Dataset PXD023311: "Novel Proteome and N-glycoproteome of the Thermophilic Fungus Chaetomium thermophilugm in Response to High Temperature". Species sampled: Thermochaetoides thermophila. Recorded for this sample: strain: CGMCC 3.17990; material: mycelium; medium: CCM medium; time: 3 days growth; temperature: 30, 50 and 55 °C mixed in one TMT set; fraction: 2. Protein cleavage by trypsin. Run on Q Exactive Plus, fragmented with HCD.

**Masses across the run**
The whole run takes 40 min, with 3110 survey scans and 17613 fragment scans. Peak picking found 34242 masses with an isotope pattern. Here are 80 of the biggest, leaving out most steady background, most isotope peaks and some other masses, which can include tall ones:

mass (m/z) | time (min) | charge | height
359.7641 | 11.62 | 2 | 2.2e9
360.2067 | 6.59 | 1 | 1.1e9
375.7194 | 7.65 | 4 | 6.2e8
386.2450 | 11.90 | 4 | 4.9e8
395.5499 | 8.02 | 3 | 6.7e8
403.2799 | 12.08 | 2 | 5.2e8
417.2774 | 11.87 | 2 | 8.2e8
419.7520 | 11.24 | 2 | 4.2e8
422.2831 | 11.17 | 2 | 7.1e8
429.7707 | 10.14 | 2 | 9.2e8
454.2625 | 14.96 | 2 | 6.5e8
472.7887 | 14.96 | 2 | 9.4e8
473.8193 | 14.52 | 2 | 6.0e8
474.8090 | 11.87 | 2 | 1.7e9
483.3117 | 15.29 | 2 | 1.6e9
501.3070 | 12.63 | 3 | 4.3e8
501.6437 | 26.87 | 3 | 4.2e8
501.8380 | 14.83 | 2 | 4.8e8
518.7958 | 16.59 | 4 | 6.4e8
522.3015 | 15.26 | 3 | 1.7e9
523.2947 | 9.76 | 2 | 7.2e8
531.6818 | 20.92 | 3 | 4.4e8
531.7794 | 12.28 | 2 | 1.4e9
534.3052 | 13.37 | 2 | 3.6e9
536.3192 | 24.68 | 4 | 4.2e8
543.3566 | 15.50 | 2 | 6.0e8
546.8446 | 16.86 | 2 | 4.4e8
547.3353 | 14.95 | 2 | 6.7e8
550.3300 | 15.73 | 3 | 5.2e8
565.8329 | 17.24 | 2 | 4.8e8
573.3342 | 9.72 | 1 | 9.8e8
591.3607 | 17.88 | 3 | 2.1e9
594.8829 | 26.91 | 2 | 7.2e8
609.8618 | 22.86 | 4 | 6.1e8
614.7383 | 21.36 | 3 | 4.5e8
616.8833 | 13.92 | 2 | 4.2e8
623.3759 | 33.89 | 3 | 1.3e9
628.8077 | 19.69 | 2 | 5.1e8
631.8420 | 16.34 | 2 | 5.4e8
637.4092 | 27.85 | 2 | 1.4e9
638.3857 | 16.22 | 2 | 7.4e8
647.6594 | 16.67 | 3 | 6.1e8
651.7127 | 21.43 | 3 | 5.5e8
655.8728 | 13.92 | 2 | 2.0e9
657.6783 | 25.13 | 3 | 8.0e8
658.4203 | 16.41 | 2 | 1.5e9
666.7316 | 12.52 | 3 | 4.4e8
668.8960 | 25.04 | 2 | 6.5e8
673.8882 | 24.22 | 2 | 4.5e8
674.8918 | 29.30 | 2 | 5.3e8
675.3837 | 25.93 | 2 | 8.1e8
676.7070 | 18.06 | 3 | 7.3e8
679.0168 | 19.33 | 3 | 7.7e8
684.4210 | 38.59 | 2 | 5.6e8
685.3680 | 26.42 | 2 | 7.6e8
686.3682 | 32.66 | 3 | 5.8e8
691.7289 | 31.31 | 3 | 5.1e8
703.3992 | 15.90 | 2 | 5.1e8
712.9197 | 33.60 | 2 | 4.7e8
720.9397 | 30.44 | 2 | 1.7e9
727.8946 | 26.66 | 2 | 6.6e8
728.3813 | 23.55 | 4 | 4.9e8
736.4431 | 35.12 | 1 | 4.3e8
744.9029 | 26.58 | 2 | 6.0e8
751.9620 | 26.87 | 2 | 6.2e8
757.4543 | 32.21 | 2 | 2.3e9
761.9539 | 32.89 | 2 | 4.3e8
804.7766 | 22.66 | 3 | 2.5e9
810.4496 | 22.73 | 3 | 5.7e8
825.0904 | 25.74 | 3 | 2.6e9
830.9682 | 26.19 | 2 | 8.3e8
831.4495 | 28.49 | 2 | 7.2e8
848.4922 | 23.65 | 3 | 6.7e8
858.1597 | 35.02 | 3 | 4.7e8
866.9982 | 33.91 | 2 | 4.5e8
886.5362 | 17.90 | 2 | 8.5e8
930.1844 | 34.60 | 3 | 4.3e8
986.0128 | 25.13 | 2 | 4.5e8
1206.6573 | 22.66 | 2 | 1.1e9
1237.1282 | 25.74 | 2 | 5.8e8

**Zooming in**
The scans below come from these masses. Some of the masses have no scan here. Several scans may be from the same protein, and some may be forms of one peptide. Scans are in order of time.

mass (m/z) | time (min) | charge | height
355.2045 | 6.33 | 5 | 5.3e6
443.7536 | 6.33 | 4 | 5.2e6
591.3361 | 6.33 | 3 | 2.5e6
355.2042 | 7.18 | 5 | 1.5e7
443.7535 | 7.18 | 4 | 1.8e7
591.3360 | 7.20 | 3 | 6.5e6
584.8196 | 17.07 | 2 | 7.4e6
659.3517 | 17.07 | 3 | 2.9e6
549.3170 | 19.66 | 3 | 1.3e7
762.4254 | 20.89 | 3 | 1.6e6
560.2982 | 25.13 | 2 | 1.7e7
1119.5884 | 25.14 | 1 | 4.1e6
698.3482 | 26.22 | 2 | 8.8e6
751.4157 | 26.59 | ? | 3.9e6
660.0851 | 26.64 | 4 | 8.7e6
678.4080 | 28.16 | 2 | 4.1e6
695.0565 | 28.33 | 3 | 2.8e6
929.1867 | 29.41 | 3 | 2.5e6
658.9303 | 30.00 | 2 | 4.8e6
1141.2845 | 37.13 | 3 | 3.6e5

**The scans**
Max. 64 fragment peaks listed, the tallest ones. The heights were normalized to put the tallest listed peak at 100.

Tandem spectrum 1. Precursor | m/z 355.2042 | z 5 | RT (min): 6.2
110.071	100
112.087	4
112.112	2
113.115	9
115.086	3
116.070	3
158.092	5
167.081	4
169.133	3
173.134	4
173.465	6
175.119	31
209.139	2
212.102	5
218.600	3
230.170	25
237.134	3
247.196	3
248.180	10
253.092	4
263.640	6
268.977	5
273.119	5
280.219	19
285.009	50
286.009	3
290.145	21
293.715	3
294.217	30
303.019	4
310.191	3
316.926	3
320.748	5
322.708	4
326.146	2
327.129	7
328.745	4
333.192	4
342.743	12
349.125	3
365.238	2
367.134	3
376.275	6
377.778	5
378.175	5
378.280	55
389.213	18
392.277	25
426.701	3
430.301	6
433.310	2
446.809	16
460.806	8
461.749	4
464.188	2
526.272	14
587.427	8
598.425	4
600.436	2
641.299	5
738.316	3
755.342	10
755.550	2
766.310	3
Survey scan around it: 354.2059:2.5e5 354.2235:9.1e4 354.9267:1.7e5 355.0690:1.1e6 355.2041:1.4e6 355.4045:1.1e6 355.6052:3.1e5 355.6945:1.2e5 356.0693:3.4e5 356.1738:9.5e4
Putative peptide: (tmt)-K(tmt)PVHPNDHVN(deam)R 99%
From: fumarate hydratase (CTHT_0012530, G0S168, Chaetomium thermophilum)
Assigned peaks:
110.071	100	Imm-H
112.087	4	Imm-R-NH3
112.112	2	?
113.115	9	?
115.086	3	?
116.070	3	?
158.092	5	y1-NH3+
167.081	4	?
169.133	3	?
173.134	4	?
173.465	6	?
175.119	31	y1+
209.139	2	int. VH-CO
212.102	5	int. PN
218.600	3	?
230.170	25	tag ion
237.134	3	int. VH
247.196	3	?
248.180	10	?
253.092	4	int. DH
263.640	6	y4++
268.977	5	?
273.119	5	y2-NH3+
280.219	19	?
285.009	50	?
286.009	3	?
290.145	21	y2+
293.715	3	?
294.217	30	b1++
303.019	4	?
310.191	3	?
316.926	3	?
320.748	5	?
322.708	4	?
326.146	2	?
327.129	7	int. PND
328.745	4	?
333.192	4	?
342.743	12	b2++
349.125	3	?
365.238	2	?
367.134	3	int. NDH
376.275	6	?
377.778	5	?
378.175	5	y6++
378.280	55	?
389.213	18	y3+
392.277	25	b3++
426.701	3	y7++
430.301	6	?
433.310	2	?
446.809	16	?
460.806	8	b4++
461.749	4	?
464.188	2	int. HPND
526.272	14	y4+
587.427	8	b1+
598.425	4	?
600.436	2	?
641.299	5	y5+
738.316	3	y6-NH3+
755.342	10	y6+
755.550	2	a3+
766.310	3	?

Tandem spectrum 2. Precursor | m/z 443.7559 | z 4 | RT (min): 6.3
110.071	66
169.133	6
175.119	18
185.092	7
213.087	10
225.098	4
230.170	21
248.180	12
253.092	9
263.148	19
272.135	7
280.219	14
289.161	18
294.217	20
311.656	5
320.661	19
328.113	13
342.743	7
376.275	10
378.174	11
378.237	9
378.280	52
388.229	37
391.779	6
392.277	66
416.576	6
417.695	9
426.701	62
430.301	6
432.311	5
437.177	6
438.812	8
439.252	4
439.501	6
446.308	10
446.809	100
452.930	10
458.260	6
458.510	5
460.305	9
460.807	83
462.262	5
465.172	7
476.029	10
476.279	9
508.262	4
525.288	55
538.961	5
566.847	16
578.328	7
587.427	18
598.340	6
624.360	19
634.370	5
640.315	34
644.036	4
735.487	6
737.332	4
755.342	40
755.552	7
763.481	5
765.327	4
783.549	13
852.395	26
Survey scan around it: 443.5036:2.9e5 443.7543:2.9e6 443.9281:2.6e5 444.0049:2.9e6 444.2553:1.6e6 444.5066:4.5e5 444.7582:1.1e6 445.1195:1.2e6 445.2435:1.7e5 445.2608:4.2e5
The same neutral mass as scan 1, in a different charge state and at about the same time. A modification may sit on another residue here, which would move the fragments between the two sites. Recurring here: scan 1's b1++, b2++, b3++, b4++, y1+, y6+, y6++ and y7++.
Putative peptide: (tmt)-K(tmt)PVHPN(deam)DHVNR 99%
From: fumarate hydratase (CTHT_0012530, G0S168, Chaetomium thermophilum)
Assigned peaks:
110.071	66	Imm-H
169.133	6	?
175.119	18	y1+
185.092	7	int. PN(deam)-CO
213.087	10	int. PN(deam)
225.098	4	int. DH-CO
230.170	21	tag ion
248.180	12	?
253.092	9	int. DH
263.148	19	y4++
272.135	7	y2-NH3+
280.219	14	?
289.161	18	y2+
294.217	20	b1++
311.656	5	y5-H2O++
320.661	19	y5++
328.113	13	int. PN(deam)D
342.743	7	b2++
376.275	10	?
378.174	11	y6++
378.237	9	b6+++
378.280	52	?
388.229	37	y3+
391.779	6	?
392.277	66	b3++
416.576	6	b7+++
417.695	9	y7-H2O++
426.701	62	y7++
430.301	6	?
432.311	5	?
437.177	6	?
438.812	8	?
439.252	4	prec-H2O++++
439.501	6	prec-NH3++++
446.308	10	?
446.809	100	?
452.930	10	?
458.260	6	?
458.510	5	?
460.305	9	?
460.807	83	b4++
462.262	5	b8+++
465.172	7	int. HPN(deam)D
476.029	10	?
476.279	9	?
508.262	4	y4-NH3+
525.288	55	y4+
538.961	5	?
566.847	16	b6++
578.328	7	?
587.427	18	b1+
598.340	6	?
624.360	19	b7++
634.370	5	?
640.315	34	y5+
644.036	4	?
735.487	6	?
737.332	4	y6-H2O+
755.342	40	y6+
755.552	7	a3+
763.481	5	?
765.327	4	?
783.549	13	b3+
852.395	26	y7+

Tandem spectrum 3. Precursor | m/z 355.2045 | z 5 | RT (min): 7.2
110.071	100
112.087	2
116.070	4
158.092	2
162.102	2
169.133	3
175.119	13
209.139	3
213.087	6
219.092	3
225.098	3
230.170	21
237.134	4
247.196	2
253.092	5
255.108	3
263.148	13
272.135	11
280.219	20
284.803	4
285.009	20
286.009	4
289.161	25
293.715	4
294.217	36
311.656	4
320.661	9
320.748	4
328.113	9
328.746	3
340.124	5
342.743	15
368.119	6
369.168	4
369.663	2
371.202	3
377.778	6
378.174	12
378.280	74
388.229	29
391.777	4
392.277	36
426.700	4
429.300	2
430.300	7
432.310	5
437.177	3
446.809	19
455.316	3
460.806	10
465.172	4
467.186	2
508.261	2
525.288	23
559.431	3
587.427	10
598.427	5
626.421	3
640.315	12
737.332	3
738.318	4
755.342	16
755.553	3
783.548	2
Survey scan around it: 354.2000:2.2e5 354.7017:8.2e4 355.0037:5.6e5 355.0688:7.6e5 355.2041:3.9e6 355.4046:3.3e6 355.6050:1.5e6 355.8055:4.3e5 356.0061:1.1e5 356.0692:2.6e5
Same precursor as scan 1. A modification may sit on another residue here, which would move the fragments between the two sites. Recurring here: scan 1's b1++, b2++, b3++, b4++, y1+, y6+, y6++ and y7++.
Putative peptide: (tmt)-K(tmt)PVHPN(deam)DHVNR 99%
From: fumarate hydratase (CTHT_0012530, G0S168, Chaetomium thermophilum)
Assigned peaks:
110.071	100	Imm-H
112.087	2	Imm-R-NH3
116.070	4	?
158.092	2	y1-NH3+
162.102	2	?
169.133	3	?
175.119	13	y1+
209.139	3	int. VH-CO
213.087	6	int. PN(deam)
219.092	3	?
225.098	3	int. DH-CO
230.170	21	tag ion
237.134	4	int. VH
247.196	2	?
253.092	5	int. DH
255.108	3	?
263.148	13	y4++
272.135	11	y2-NH3+
280.219	20	?
284.803	4	y7+++
285.009	20	?
286.009	4	?
289.161	25	y2+
293.715	4	?
294.217	36	b1++
311.656	4	y5-H2O++
320.661	9	y5++
320.748	4	?
328.113	9	int. PN(deam)D
328.746	3	?
340.124	5	?
342.743	15	b2++
368.119	6	int. N(deam)DH
369.168	4	y6-H2O++
369.663	2	y6-NH3++
371.202	3	y3-NH3+
377.778	6	?
378.174	12	y6++
378.280	74	?
388.229	29	y3+
391.777	4	?
392.277	36	b3++
426.700	4	y7++
429.300	2	?
430.300	7	?
432.310	5	?
437.177	3	?
446.809	19	?
455.316	3	?
460.806	10	b4++
465.172	4	int. HPN(deam)D
467.186	2	int. N(deam)DHV
508.261	2	y4-NH3+
525.288	23	y4+
559.431	3	a1+
587.427	10	b1+
598.427	5	?
626.421	3	?
640.315	12	y5+
737.332	3	y6-H2O+
738.318	4	y6-NH3+
755.342	16	y6+
755.553	3	a3+
783.548	2	b3+

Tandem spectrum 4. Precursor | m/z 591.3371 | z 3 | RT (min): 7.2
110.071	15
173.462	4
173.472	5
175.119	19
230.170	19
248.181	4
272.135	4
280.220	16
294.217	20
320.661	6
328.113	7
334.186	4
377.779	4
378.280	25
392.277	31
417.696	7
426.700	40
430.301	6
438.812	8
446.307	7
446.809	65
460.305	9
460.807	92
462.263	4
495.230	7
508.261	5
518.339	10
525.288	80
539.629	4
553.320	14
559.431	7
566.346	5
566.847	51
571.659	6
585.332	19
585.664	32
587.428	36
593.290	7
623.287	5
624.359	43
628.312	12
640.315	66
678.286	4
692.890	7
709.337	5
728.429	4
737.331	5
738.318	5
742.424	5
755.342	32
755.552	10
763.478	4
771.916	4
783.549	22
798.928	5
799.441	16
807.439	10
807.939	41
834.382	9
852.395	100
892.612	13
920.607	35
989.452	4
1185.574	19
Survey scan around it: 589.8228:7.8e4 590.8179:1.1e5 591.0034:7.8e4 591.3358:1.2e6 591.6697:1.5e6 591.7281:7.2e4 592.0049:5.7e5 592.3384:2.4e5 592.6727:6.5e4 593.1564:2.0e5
The same neutral mass as scan 3, in a different charge state and at about the same time. Recurring here: that scan's b3++, b4++, y1+, y4+, y5+, y5++, y6+ and y7++.
Putative peptide: (tmt)-K(tmt)PVHPN(deam)DHVNR 99%
From: fumarate hydratase (CTHT_0012530, G0S168, Chaetomium thermophilum)
Assigned peaks:
110.071	15	Imm-H
173.462	4	?
173.472	5	?
175.119	19	y1+
230.170	19	tag ion
248.181	4	?
272.135	4	y2-NH3+
280.220	16	?
294.217	20	b1++
320.661	6	y5++
328.113	7	int. PN(deam)D
334.186	4	int. PVH
377.779	4	?
378.280	25	?
392.277	31	b3++
417.696	7	y7-H2O++
426.700	40	y7++
430.301	6	?
438.812	8	?
446.307	7	?
446.809	65	?
460.305	9	?
460.807	92	b4++
462.263	4	?
495.230	7	y8++
508.261	5	y4-NH3+
518.339	10	?
525.288	80	y4+
539.629	4	?
553.320	14	?
559.431	7	a1+
566.346	5	?
566.847	51	b6++
571.659	6	?
585.332	19	prec-H2O+++
585.664	32	prec-NH3+++
587.428	36	b1+
593.290	7	y10++
623.287	5	y5-NH3+
624.359	43	b7++
628.312	12	?
640.315	66	y5+
678.286	4	int. PN(deam)DHVN
692.890	7	b8++
709.337	5	?
728.429	4	?
737.331	5	y6-H2O+
738.318	5	y6-NH3+
742.424	5	b9++
755.342	32	y6+
755.552	10	a3+
763.478	4	?
771.916	4	?
783.549	22	b3+
798.928	5	?
799.441	16	b10++
807.439	10	?
807.939	41	?
834.382	9	y7-H2O+
852.395	100	y7+
892.612	13	a4+
920.607	35	b4+
989.452	4	y8+
1185.574	19	y10+

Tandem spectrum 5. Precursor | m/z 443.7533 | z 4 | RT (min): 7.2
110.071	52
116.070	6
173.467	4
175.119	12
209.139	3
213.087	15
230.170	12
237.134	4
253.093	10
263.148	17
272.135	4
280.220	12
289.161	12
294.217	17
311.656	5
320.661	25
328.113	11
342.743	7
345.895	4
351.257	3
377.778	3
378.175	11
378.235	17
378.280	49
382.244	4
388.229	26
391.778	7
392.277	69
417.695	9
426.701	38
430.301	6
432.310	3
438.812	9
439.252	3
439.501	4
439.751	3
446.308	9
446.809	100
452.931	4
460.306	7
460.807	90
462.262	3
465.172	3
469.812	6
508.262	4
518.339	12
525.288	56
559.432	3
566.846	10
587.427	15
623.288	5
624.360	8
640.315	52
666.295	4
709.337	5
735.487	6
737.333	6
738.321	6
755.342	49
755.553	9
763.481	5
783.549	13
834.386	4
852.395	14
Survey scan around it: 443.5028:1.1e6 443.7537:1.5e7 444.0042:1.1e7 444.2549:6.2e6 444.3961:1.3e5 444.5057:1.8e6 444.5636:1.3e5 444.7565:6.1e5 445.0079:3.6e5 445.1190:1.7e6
The same neutral mass as scan 1, in a different charge state. A modification may sit on another residue here, which would move the fragments between the two sites. The peaks in common include that scan's b1++, b2++, b3++, b4++, y1+, y6+, y6++ and y7++.
Putative peptide: (tmt)-K(tmt)PVHPN(deam)DHVNR 99%
From: fumarate hydratase (CTHT_0012530, G0S168, Chaetomium thermophilum)
Assigned peaks:
110.071	52	Imm-H
116.070	6	?
173.467	4	?
175.119	12	y1+
209.139	3	int. VH-CO
213.087	15	int. PN(deam)
230.170	12	tag ion
237.134	4	int. VH
253.093	10	int. DH
263.148	17	y4++
272.135	4	y2-NH3+
280.220	12	?
289.161	12	y2+
294.217	17	b1++
311.656	5	y5-H2O++
320.661	25	y5++
328.113	11	int. PN(deam)D
342.743	7	b2++
345.895	4	?
351.257	3	?
377.778	3	?
378.175	11	y6++
378.235	17	b6+++
378.280	49	?
382.244	4	?
388.229	26	y3+
391.778	7	?
392.277	69	b3++
417.695	9	y7-H2O++
426.701	38	y7++
430.301	6	?
432.310	3	?
438.812	9	?
439.252	3	prec-H2O++++
439.501	4	prec-NH3++++
439.751	3	prec-NH3++++ isotope
446.308	9	?
446.809	100	?
452.931	4	?
460.306	7	?
460.807	90	b4++
462.262	3	b8+++
465.172	3	int. HPN(deam)D
469.812	6	?
508.262	4	y4-NH3+
518.339	12	?
525.288	56	y4+
559.432	3	a1+
566.846	10	b6++
587.427	15	b1+
623.288	5	y5-NH3+
624.360	8	b7++
640.315	52	y5+
666.295	4	?
709.337	5	?
735.487	6	?
737.333	6	y6-H2O+
738.321	6	y6-NH3+
755.342	49	y6+
755.553	9	a3+
763.481	5	?
783.549	13	b3+
834.386	4	y7-H2O+
852.395	14	y7+

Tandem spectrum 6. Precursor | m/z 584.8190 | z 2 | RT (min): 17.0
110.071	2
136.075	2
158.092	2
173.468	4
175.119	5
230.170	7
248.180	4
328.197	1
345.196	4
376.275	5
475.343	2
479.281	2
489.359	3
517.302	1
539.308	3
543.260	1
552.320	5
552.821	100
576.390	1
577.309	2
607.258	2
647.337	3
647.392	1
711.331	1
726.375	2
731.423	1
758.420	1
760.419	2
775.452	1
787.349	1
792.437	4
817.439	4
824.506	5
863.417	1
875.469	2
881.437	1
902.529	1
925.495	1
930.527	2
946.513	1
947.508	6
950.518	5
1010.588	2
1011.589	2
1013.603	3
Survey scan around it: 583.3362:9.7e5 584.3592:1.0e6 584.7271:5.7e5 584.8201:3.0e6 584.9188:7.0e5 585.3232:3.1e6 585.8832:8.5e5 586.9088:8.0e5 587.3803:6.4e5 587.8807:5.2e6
Putative peptide: (tmt)-M(ox)GYNIGLR 90%
From: Trafficking protein particle complex subunit BET3 (CTHT_0047240, G0S9U8, Chaetomium thermophilum)
Assigned peaks:
110.071	2	?
136.075	2	Imm-Y
158.092	2	y1-NH3+
173.468	4	?
175.119	5	y1+
230.170	7	tag ion
248.180	4	?
328.197	1	y3-NH3+
345.196	4	?
376.275	5	?
475.343	2	?
479.281	2	?
489.359	3	?
517.302	1	?
539.308	3	?
543.260	1	?
552.320	5	?
552.821	100	prec-CH4SO++
576.390	1	?
577.309	2	?
607.258	2	?
647.337	3	b4-CH4SO+
647.392	1	?
711.331	1	b4+
726.375	2	?
731.423	1	?
758.420	1	?
760.419	2	b5-CH4SO+
775.452	1	?
787.349	1	?
792.437	4	y7+
817.439	4	b6-CH4SO+
824.506	5	?
863.417	1	b6-H2O+
875.469	2	?
881.437	1	b6+
902.529	1	?
925.495	1	?
930.527	2	b7-CH4SO+
946.513	1	?
947.508	6	?
950.518	5	?
1010.588	2	?
1011.589	2	?
1013.603	3	?

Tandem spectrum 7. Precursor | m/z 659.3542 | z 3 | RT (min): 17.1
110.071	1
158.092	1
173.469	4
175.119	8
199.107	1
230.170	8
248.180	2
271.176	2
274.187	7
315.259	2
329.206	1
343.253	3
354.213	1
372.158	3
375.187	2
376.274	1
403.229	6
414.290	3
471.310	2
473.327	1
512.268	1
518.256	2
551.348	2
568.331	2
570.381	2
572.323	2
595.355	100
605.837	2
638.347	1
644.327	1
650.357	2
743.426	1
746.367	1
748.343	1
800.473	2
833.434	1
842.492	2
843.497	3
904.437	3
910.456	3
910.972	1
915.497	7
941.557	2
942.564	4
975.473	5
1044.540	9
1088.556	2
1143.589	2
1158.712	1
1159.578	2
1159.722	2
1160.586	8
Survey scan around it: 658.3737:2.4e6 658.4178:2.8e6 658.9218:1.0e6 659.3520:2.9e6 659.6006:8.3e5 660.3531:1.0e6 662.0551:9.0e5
Putative peptide: no peptide assigned
A peptide near this m/z would explain some peaks: (tmt)-LAGVTEDEVR, 2+, precursor 659.36. Ions: 175.119 y1+, 274.187 y2+, 403.229 y3+, 414.290 b2+, 471.310 b3+, 518.256 y4+, 570.381 b4+, 748.343 y6+, 800.473 b6+, 904.437 y8+, 915.497 b7+, 975.473 y9+, 1044.540 b8+

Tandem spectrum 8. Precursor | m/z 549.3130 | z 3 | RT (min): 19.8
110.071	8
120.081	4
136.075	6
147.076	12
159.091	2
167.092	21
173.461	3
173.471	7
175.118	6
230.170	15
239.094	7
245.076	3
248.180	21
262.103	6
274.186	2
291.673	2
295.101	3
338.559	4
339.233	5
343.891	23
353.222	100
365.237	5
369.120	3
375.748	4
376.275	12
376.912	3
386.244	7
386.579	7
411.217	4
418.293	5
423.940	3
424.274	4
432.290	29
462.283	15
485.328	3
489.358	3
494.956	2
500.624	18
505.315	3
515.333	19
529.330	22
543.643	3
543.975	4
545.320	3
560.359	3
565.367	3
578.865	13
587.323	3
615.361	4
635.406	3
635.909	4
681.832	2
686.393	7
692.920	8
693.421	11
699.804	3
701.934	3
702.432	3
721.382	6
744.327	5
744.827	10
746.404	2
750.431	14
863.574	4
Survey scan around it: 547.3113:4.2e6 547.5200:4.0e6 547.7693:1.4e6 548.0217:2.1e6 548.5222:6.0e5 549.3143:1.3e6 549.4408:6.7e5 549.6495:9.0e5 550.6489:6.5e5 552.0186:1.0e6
Putative peptide: (tmt)-K(tmt)YLH(cam)VLDDQ 90%
From: NADH dehydrogenase (Ubiquinone)-like protein (CTHT_0048740, G0SB35, Chaetomium thermophilum)
Assigned peaks:
110.071	8	Imm-H
120.081	4	?
136.075	6	Imm-Y
147.076	12	y1+
159.091	2	?
167.092	21	?
173.461	3	?
173.471	7	?
175.118	6	?
230.170	15	tag ion
239.094	7	?
245.076	3	y2-NH3+
248.180	21	?
262.103	6	y2+
274.186	2	?
291.673	2	?
295.101	3	?
338.559	4	?
339.233	5	?
343.891	23	?
353.222	100	?
365.237	5	?
369.120	3	?
375.748	4	b2++
376.275	12	?
376.912	3	?
386.244	7	?
386.579	7	?
411.217	4	?
418.293	5	?
423.940	3	?
424.274	4	?
432.290	29	b3++
462.283	15	?
485.328	3	?
489.358	3	?
494.956	2	?
500.624	18	?
505.315	3	?
515.333	19	?
529.330	22	b4++
543.643	3	prec-NH3+++
543.975	4	prec-NH3+++ isotope
545.320	3	?
560.359	3	?
565.367	3	?
578.865	13	b5++
587.323	3	?
615.361	4	?
635.406	3	b6++
635.909	4	b6++ isotope
681.832	2	?
686.393	7	?
692.920	8	b7++
693.421	11	b7++ isotope
699.804	3	?
701.934	3	?
702.432	3	?
721.382	6	?
744.327	5	?
744.827	10	?
746.404	2	?
750.431	14	b8++
863.574	4	b3+

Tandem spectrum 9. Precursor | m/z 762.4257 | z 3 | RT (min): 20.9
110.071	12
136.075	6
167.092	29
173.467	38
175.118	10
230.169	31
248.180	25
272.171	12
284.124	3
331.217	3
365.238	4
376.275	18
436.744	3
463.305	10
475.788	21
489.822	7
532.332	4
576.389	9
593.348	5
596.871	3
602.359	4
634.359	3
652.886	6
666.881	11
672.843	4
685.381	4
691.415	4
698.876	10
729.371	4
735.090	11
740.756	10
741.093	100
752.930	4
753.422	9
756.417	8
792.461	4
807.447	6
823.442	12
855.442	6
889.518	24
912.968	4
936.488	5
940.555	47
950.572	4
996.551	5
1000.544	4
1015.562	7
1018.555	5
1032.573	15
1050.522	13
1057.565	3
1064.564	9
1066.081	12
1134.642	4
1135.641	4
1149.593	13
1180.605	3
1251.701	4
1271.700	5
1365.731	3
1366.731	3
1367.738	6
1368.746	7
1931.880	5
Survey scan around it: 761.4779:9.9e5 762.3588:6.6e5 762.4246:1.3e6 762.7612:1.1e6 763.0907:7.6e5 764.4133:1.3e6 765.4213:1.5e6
Putative peptide: (tmt)-TFK(tmt)DLGM(ox)EPTDISK(tmt) 99%
From: NADH dehydrogenase (Ubiquinone)-like protein (CTHT_0048740, G0SB35, Chaetomium thermophilum)
Assigned peaks:
110.071	12	?
136.075	6	?
167.092	29	?
173.467	38	?
175.118	10	?
230.169	31	tag ion
248.180	25	?
272.171	12	?
284.124	3	?
331.217	3	b1+
365.238	4	?
376.275	18	y1+
436.744	3	y6-NH3++
463.305	10	y2+
475.788	21	b4++
489.822	7	?
532.332	4	b5++
576.389	9	y3+
593.348	5	?
596.871	3	?
602.359	4	?
634.359	3	b7++
652.886	6	?
666.881	11	?
672.843	4	?
685.381	4	?
691.415	4	y4+
698.876	10	b8++
729.371	4	?
735.090	11	?
740.756	10	?
741.093	100	prec-CH4SO+++
752.930	4	?
753.422	9	?
756.417	8	prec-H2O+++
792.461	4	y5+
807.447	6	?
823.442	12	?
855.442	6	b11++
889.518	24	y6+
912.968	4	?
936.488	5	?
940.555	47	?
950.572	4	b4+
996.551	5	?
1000.544	4	y7-H2O+
1015.562	7	?
1018.555	5	y7+
1032.573	15	?
1050.522	13	?
1057.565	3	?
1064.564	9	?
1066.081	12	?
1134.642	4	?
1135.641	4	?
1149.593	13	?
1180.605	3	?
1251.701	4	?
1271.700	5	y10-CH4SO+
1365.731	3	?
1366.731	3	?
1367.738	6	?
1368.746	7	?
1931.880	5	?

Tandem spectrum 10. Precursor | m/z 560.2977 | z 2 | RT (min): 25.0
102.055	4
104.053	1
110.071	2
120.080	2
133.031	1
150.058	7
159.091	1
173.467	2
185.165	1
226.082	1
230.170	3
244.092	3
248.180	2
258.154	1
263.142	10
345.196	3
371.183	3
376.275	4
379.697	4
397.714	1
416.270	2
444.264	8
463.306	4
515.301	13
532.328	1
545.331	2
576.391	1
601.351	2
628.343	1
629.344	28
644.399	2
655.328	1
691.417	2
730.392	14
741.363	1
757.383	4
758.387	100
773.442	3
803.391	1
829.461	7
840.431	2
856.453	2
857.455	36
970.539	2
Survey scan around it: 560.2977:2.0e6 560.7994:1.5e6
Putative peptide: (tmt)-DVANEVIM 99%
From: Mannose-1-phosphate guanyltransferase (CTHT_0063970, G0SEJ5, Chaetomium thermophilum)
Assigned peaks:
102.055	4	Imm-E
104.053	1	Imm-M
110.071	2	?
120.080	2	?
133.031	1	?
150.058	7	y1+
159.091	1	?
173.467	2	?
185.165	1	?
226.082	1	int. NE-H2O
230.170	3	tag ion
244.092	3	int. NE
248.180	2	?
258.154	1	?
263.142	10	y2+
345.196	3	b1+
371.183	3	?
376.275	4	?
379.697	4	?
397.714	1	?
416.270	2	a2+
444.264	8	b2+
463.306	4	?
515.301	13	b3+
532.328	1	?
545.331	2	?
576.391	1	?
601.351	2	a4+
628.343	1	?
629.344	28	b4+
644.399	2	?
655.328	1	?
691.417	2	?
730.392	14	a5+
741.363	1	b5-NH3+
757.383	4	y7-H2O+
758.387	100	b5+
773.442	3	?
803.391	1	?
829.461	7	a6+
840.431	2	b6-NH3+
856.453	2	?
857.455	36	b6+
970.539	2	b7+

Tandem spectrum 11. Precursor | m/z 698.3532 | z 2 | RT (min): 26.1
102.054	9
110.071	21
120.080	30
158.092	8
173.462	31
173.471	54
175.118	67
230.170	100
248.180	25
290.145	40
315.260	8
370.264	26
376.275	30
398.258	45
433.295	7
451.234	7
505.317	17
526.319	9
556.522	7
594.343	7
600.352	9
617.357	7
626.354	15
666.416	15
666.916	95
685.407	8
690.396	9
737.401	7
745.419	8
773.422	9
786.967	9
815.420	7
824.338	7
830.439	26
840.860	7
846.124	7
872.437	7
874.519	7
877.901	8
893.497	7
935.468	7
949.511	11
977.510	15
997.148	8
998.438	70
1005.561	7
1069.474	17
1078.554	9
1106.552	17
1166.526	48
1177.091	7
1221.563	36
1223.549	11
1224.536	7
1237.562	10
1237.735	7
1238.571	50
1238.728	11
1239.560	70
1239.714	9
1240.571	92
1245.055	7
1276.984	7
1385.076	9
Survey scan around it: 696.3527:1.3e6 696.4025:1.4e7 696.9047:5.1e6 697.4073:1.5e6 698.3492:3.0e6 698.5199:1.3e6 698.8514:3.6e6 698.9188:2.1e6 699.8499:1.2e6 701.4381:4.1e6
Putative peptide: (tmt)-PAPMFGFEDR 90%
From: NADH dehydrogenase (Ubiquinone)-like protein (CTHT_0048740, G0SB35, Chaetomium thermophilum)
Assigned peaks:
102.054	9	Imm-E
110.071	21	?
120.080	30	Imm-F
158.092	8	y1-NH3+
173.462	31	?
173.471	54	?
175.118	67	y1+
230.170	100	tag ion
248.180	25	?
290.145	40	y2+
315.260	8	?
370.264	26	a2+
376.275	30	?
398.258	45	b2+
433.295	7	?
451.234	7	?
505.317	17	?
526.319	9	?
556.522	7	?
594.343	7	?
600.352	9	?
617.357	7	?
626.354	15	b4+
666.416	15	?
666.916	95	?
685.407	8	?
690.396	9	?
737.401	7	?
745.419	8	?
773.422	9	b5+
786.967	9	?
815.420	7	?
824.338	7	?
830.439	26	b6+
840.860	7	?
846.124	7	?
872.437	7	?
874.519	7	?
877.901	8	?
893.497	7	?
935.468	7	?
949.511	11	a7+
977.510	15	b7+
997.148	8	?
998.438	70	y8+
1005.561	7	?
1069.474	17	y9+
1078.554	9	a8+
1106.552	17	b8+
1166.526	48	?
1177.091	7	?
1221.563	36	?
1223.549	11	?
1224.536	7	?
1237.562	10	?
1237.735	7	?
1238.571	50	?
1238.728	11	?
1239.560	70	?
1239.714	9	?
1240.571	92	?
1245.055	7	?
1276.984	7	?
1385.076	9	?

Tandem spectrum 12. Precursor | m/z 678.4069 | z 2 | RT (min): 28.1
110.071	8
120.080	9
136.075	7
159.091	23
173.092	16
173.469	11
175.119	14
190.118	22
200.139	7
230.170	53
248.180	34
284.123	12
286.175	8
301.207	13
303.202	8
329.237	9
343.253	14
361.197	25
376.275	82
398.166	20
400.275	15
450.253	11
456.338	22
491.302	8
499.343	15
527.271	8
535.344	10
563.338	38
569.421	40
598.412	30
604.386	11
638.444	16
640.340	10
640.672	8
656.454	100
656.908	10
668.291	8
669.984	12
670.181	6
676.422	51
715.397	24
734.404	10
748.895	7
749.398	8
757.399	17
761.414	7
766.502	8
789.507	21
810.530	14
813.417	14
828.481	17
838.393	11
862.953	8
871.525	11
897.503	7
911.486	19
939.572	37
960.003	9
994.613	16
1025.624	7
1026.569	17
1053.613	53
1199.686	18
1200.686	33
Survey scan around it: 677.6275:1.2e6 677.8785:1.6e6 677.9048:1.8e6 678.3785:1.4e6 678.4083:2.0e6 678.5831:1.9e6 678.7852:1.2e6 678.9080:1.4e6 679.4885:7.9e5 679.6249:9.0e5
Putative peptide: (tmt)-VGLVPAVEWR picked at isotope +1 80%
From: polynucleotide adenylyltransferase (CTHT_0029400, G0S852, Chaetomium thermophilum), if the peptide is right
Assigned peaks:
110.071	8	?
120.080	9	?
136.075	7	?
159.091	23	Imm-W
173.092	16	?
173.469	11	?
175.119	14	y1+
190.118	22	?
200.139	7	?
230.170	53	tag ion
248.180	34	?
284.123	12	?
286.175	8	?
301.207	13	?
303.202	8	?
329.237	9	b1+
343.253	14	?
361.197	25	y2+
376.275	82	?
398.166	20	?
400.275	15	?
450.253	11	?
456.338	22	?
491.302	8	?
499.343	15	b3+
527.271	8	?
535.344	10	?
563.338	38	?
569.421	40	?
598.412	30	b4+
604.386	11	?
638.444	16	?
640.340	10	?
640.672	8	?
656.454	100	?
656.908	10	?
668.291	8	?
669.984	12	?
670.181	6	?
676.422	51	?
715.397	24	?
734.404	10	?
748.895	7	?
749.398	8	?
757.399	17	y6+
761.414	7	?
766.502	8	b6+
789.507	21	?
810.530	14	?
813.417	14	?
828.481	17	?
838.393	11	?
862.953	8	?
871.525	11	?
897.503	7	?
911.486	19	?
939.572	37	?
960.003	9	?
994.613	16	b8+
1025.624	7	?
1026.569	17	y9+
1053.613	53	?
1199.686	18	?
1200.686	33	?

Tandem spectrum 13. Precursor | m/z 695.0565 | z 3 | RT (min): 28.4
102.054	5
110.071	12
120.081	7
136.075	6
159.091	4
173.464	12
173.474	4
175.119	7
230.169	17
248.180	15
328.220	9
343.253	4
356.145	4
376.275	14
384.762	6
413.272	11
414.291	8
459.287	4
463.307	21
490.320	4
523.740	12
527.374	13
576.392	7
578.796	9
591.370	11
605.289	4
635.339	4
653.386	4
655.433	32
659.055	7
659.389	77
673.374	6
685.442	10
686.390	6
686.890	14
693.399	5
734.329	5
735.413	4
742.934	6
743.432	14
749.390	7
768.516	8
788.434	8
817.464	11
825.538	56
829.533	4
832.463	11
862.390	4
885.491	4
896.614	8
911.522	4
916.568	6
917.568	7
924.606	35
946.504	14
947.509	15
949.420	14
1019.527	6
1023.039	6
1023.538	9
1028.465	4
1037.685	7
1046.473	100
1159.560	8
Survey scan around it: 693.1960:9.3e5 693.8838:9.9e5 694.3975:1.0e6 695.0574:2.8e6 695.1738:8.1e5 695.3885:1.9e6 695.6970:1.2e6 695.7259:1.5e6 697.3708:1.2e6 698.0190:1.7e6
Putative peptide: (tmt)-ALIQLGVIPSQEEEATR 99%
From: polynucleotide adenylyltransferase (CTHT_0029400, G0S852, Chaetomium thermophilum)
Assigned peaks:
102.054	5	Imm-E
110.071	12	?
120.081	7	?
136.075	6	?
159.091	4	?
173.464	12	?
173.474	4	?
175.119	7	y1+
230.169	17	tag ion
248.180	15	?
328.220	9	?
343.253	4	?
356.145	4	?
376.275	14	?
384.762	6	?
413.272	11	?
414.291	8	b2+
459.287	4	?
463.307	21	?
490.320	4	?
523.740	12	y9++
527.374	13	b3+
576.392	7	?
578.796	9	?
591.370	11	?
605.289	4	y5+
635.339	4	?
653.386	4	?
655.433	32	b4+
659.055	7	?
659.389	77	?
673.374	6	?
685.442	10	?
686.390	6	?
686.890	14	?
693.399	5	?
734.329	5	y6+
735.413	4	?
742.934	6	?
743.432	14	?
749.390	7	?
768.516	8	b5+
788.434	8	?
817.464	11	?
825.538	56	b6+
829.533	4	?
832.463	11	?
862.390	4	y7+
885.491	4	?
896.614	8	a7+
911.522	4	?
916.568	6	?
917.568	7	?
924.606	35	b7+
946.504	14	?
947.509	15	?
949.420	14	y8+
1019.527	6	?
1023.039	6	?
1023.538	9	?
1028.465	4	y9-H2O+
1037.685	7	b8+
1046.473	100	y9+
1159.560	8	y10+

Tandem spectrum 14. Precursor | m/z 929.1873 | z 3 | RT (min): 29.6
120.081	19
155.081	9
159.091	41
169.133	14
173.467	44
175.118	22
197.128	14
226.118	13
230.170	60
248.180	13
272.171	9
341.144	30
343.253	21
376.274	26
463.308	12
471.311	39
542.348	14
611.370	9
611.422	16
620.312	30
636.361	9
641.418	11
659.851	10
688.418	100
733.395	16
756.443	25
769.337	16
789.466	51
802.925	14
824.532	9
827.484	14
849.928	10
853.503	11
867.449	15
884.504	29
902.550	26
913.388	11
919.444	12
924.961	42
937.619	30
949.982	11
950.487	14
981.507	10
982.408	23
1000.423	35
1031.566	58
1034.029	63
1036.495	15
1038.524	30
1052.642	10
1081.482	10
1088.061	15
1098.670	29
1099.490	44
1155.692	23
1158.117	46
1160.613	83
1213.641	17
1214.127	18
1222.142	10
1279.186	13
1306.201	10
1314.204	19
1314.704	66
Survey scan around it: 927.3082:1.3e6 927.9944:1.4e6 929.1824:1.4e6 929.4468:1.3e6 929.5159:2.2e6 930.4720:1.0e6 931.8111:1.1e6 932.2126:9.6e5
Putative peptide: (tmt)-LQPGK(tmt)EC(cam)GFEEDINVPLIIR 90%
From: Arylsulfatase (CTHT_0047660, G0SAT2, Chaetomium thermophilum)
Assigned peaks:
120.081	19	Imm-F
155.081	9	?
159.091	41	?
169.133	14	?
173.467	44	?
175.118	22	y1+
197.128	14	?
226.118	13	?
230.170	60	tag ion
248.180	13	?
272.171	9	?
341.144	30	?
343.253	21	b1+
376.274	26	?
463.308	12	?
471.311	39	b2+
542.348	14	?
611.370	9	?
611.422	16	y5+
620.312	30	?
636.361	9	b7++
641.418	11	?
659.851	10	?
688.418	100	?
733.395	16	?
756.443	25	?
769.337	16	?
789.466	51	?
802.925	14	b10++
824.532	9	y7+
827.484	14	?
849.928	10	?
853.503	11	?
867.449	15	b11++
884.504	29	?
902.550	26	?
913.388	11	?
919.444	12	?
924.961	42	b12++
937.619	30	y8+
949.982	11	?
950.487	14	?
981.507	10	b13++
982.408	23	?
1000.423	35	?
1031.566	58	?
1034.029	63	?
1036.495	15	?
1038.524	30	b14++
1052.642	10	y9+
1081.482	10	?
1088.061	15	b15++
1098.670	29	?
1099.490	44	?
1155.692	23	?
1158.117	46	y18++
1160.613	83	?
1213.641	17	?
1214.127	18	?
1222.142	10	y19++
1279.186	13	?
1306.201	10	b19++
1314.204	19	?
1314.704	66	?

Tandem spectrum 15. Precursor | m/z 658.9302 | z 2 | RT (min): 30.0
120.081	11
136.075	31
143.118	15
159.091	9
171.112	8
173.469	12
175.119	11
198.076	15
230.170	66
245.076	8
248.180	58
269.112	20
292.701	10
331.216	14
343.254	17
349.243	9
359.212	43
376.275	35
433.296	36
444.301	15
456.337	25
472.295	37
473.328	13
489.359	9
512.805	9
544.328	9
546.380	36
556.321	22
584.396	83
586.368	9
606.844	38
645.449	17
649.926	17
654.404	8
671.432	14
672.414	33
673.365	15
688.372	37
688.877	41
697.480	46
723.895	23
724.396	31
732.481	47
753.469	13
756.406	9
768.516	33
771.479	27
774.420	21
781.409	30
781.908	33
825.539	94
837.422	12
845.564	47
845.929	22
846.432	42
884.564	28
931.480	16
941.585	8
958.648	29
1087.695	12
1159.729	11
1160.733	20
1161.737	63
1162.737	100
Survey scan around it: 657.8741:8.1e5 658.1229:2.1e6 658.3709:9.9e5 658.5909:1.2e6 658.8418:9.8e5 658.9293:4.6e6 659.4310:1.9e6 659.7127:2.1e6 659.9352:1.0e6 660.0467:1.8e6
Putative peptide: (tmt)-EILSVLGK(tmt) 99%
From: polynucleotide adenylyltransferase (CTHT_0029400, G0S852, Chaetomium thermophilum)
Assigned peaks:
120.081	11	?
136.075	31	?
143.118	15	?
159.091	9	?
171.112	8	?
173.469	12	?
175.119	11	?
198.076	15	?
230.170	66	tag ion
245.076	8	?
248.180	58	?
269.112	20	?
292.701	10	?
331.216	14	a1+
343.254	17	?
349.243	9	?
359.212	43	b1+
376.275	35	y1+
433.296	36	y2+
444.301	15	a2+
456.337	25	?
472.295	37	b2+
473.328	13	?
489.359	9	?
512.805	9	?
544.328	9	?
546.380	36	y3+
556.321	22	?
584.396	83	?
586.368	9	?
606.844	38	?
645.449	17	y4+
649.926	17	prec-H2O++
654.404	8	b4-H2O+
671.432	14	?
672.414	33	b4+
673.365	15	?
688.372	37	?
688.877	41	?
697.480	46	?
723.895	23	?
724.396	31	?
732.481	47	y5+
753.469	13	b5-H2O+
756.406	9	?
768.516	33	?
771.479	27	b5+
774.420	21	?
781.409	30	?
781.908	33	?
825.539	94	?
837.422	12	?
845.564	47	y6+
845.929	22	?
846.432	42	?
884.564	28	b6+
931.480	16	?
941.585	8	b7+
958.648	29	y7+
1087.695	12	?
1159.729	11	?
1160.733	20	?
1161.737	63	?
1162.737	100	?

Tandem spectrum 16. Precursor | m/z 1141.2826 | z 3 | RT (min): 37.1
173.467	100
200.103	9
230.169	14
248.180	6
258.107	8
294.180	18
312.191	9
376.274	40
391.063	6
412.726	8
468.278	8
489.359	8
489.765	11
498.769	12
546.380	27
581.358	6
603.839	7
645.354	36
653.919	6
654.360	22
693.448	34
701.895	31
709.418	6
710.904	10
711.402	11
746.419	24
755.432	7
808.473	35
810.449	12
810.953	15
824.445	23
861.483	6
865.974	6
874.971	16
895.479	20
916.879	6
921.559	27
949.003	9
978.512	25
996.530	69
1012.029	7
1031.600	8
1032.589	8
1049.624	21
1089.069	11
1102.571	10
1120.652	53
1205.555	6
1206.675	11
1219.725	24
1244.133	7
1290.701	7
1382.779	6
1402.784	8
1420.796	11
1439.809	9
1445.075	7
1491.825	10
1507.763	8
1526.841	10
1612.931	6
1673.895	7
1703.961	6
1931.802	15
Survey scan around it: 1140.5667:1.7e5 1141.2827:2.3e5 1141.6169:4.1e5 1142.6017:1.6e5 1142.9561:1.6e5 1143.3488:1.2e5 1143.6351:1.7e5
Putative peptide: (tmt)-THLQDATPLTLAQEFSGYVAQLDFGIK(tmt) 99%
From: fumarate hydratase (CTHT_0012530, G0S168, Chaetomium thermophilum)
Assigned peaks:
173.467	100	?
200.103	9	int. AQ
230.169	14	tag ion
248.180	6	?
258.107	8	int. QE
294.180	18	int. TPL-H2O
312.191	9	int. TPL
376.274	40	y1+
391.063	6	?
412.726	8	b5++
468.278	8	b2+
489.359	8	y2+
489.765	11	b7-H2O++
498.769	12	b7++
546.380	27	y3+
581.358	6	b3+
603.839	7	b9++
645.354	36	b10-H2O++
653.919	6	?
654.360	22	b10++
693.448	34	y4+
701.895	31	b11-H2O++
709.418	6	b4+
710.904	10	b11++
711.402	11	y11-H2O++
746.419	24	b12++
755.432	7	?
808.473	35	y5+
810.449	12	b13++
810.953	15	b13++ isotope
824.445	23	b5+
861.483	6	?
865.974	6	b14-H2O++
874.971	16	b14++
895.479	20	b6+
916.879	6	?
921.559	27	y6+
949.003	9	?
978.512	25	b7-H2O+
996.530	69	b7+
1012.029	7	b17-NH3++
1031.600	8	y7-H2O+
1032.589	8	y7-NH3+
1049.624	21	y7+
1089.069	11	?
1102.571	10	?
1120.652	53	y8+
1205.555	6	?
1206.675	11	b9+
1219.725	24	y9+
1244.133	7	?
1290.701	7	b10-NH3+
1382.779	6	y10+
1402.784	8	b11-H2O+
1420.796	11	b11+
1439.809	9	y11+
1445.075	7	?
1491.825	10	b12+
1507.763	8	?
1526.841	10	y12+
1612.931	6	?
1673.895	7	y13+
1703.961	6	?
1931.802	15	?

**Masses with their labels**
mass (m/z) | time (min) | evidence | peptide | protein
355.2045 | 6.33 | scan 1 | (tmt)-K(tmt)PVHPNDHVN(deam)R | fumarate hydratase (G0S168)
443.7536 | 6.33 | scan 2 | (tmt)-K(tmt)PVHPN(deam)DHVNR | fumarate hydratase (G0S168)
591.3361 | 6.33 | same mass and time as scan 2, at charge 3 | (tmt)-K(tmt)PVHPN(deam)DHVNR | fumarate hydratase (G0S168)
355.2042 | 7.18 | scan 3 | (tmt)-K(tmt)PVHPN(deam)DHVNR | fumarate hydratase (G0S168)
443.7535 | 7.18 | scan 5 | (tmt)-K(tmt)PVHPN(deam)DHVNR | fumarate hydratase (G0S168)
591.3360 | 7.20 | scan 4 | (tmt)-K(tmt)PVHPN(deam)DHVNR | fumarate hydratase (G0S168)
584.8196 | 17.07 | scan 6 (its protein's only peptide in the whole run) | (tmt)-M(ox)GYNIGLR | Trafficking protein particle complex subunit BET3 (G0S9U8) (rests on one peptide)
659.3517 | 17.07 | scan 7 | unknown | -
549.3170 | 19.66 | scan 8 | (tmt)-K(tmt)YLH(cam)VLDDQ | NADH dehydrogenase (Ubiquinone)-like protein (G0SB35)
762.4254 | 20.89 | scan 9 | (tmt)-TFK(tmt)DLGM(ox)EPTDISK(tmt) | NADH dehydrogenase (Ubiquinone)-like protein (G0SB35)
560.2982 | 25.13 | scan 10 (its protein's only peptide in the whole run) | (tmt)-DVANEVIM | Mannose-1-phosphate guanyltransferase (G0SEJ5) (rests on one peptide)
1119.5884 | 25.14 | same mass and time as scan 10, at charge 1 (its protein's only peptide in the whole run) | (tmt)-DVANEVIM | Mannose-1-phosphate guanyltransferase (G0SEJ5) (rests on one peptide)
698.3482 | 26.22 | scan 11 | (tmt)-PAPMFGFEDR | NADH dehydrogenase (Ubiquinone)-like protein (G0SB35)
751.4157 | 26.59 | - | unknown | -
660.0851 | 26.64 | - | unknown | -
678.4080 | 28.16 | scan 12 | (tmt)-VGLVPAVEWR picked at isotope +1 (uncertain) | polynucleotide adenylyltransferase (G0S852), if the peptide is right
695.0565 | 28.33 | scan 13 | (tmt)-ALIQLGVIPSQEEEATR | polynucleotide adenylyltransferase (G0S852)
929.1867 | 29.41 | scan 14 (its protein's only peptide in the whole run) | (tmt)-LQPGK(tmt)EC(cam)GFEEDINVPLIIR | Arylsulfatase (G0SAT2) (rests on one peptide)
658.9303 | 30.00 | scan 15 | (tmt)-EILSVLGK(tmt) | polynucleotide adenylyltransferase (G0S852)
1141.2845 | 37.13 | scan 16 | (tmt)-THLQDATPLTLAQEFSGYVAQLDFGIK(tmt) | fumarate hydratase (G0S168)

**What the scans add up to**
- Scans 1, 2, 3, 4, 5 and 16: 2 peptides of fumarate hydratase (CTHT_0012530, G0S168, Chaetomium thermophilum). These scans cover residues 201-211 and 264-290 of its 544 residues.
- Scans 8, 9 and 11: 3 peptides of NADH dehydrogenase (Ubiquinone)-like protein (CTHT_0048740, G0SB35, Chaetomium thermophilum). These scans cover residues 191-200, 317-330 and 360-368 of its 368 residues.
- Scans 13 and 15: 2 peptides of polynucleotide adenylyltransferase (CTHT_0029400, G0S852, Chaetomium thermophilum). These scans cover residues 137-144 and 616-632 of its 1213 residues. Scan 12 may belong here too.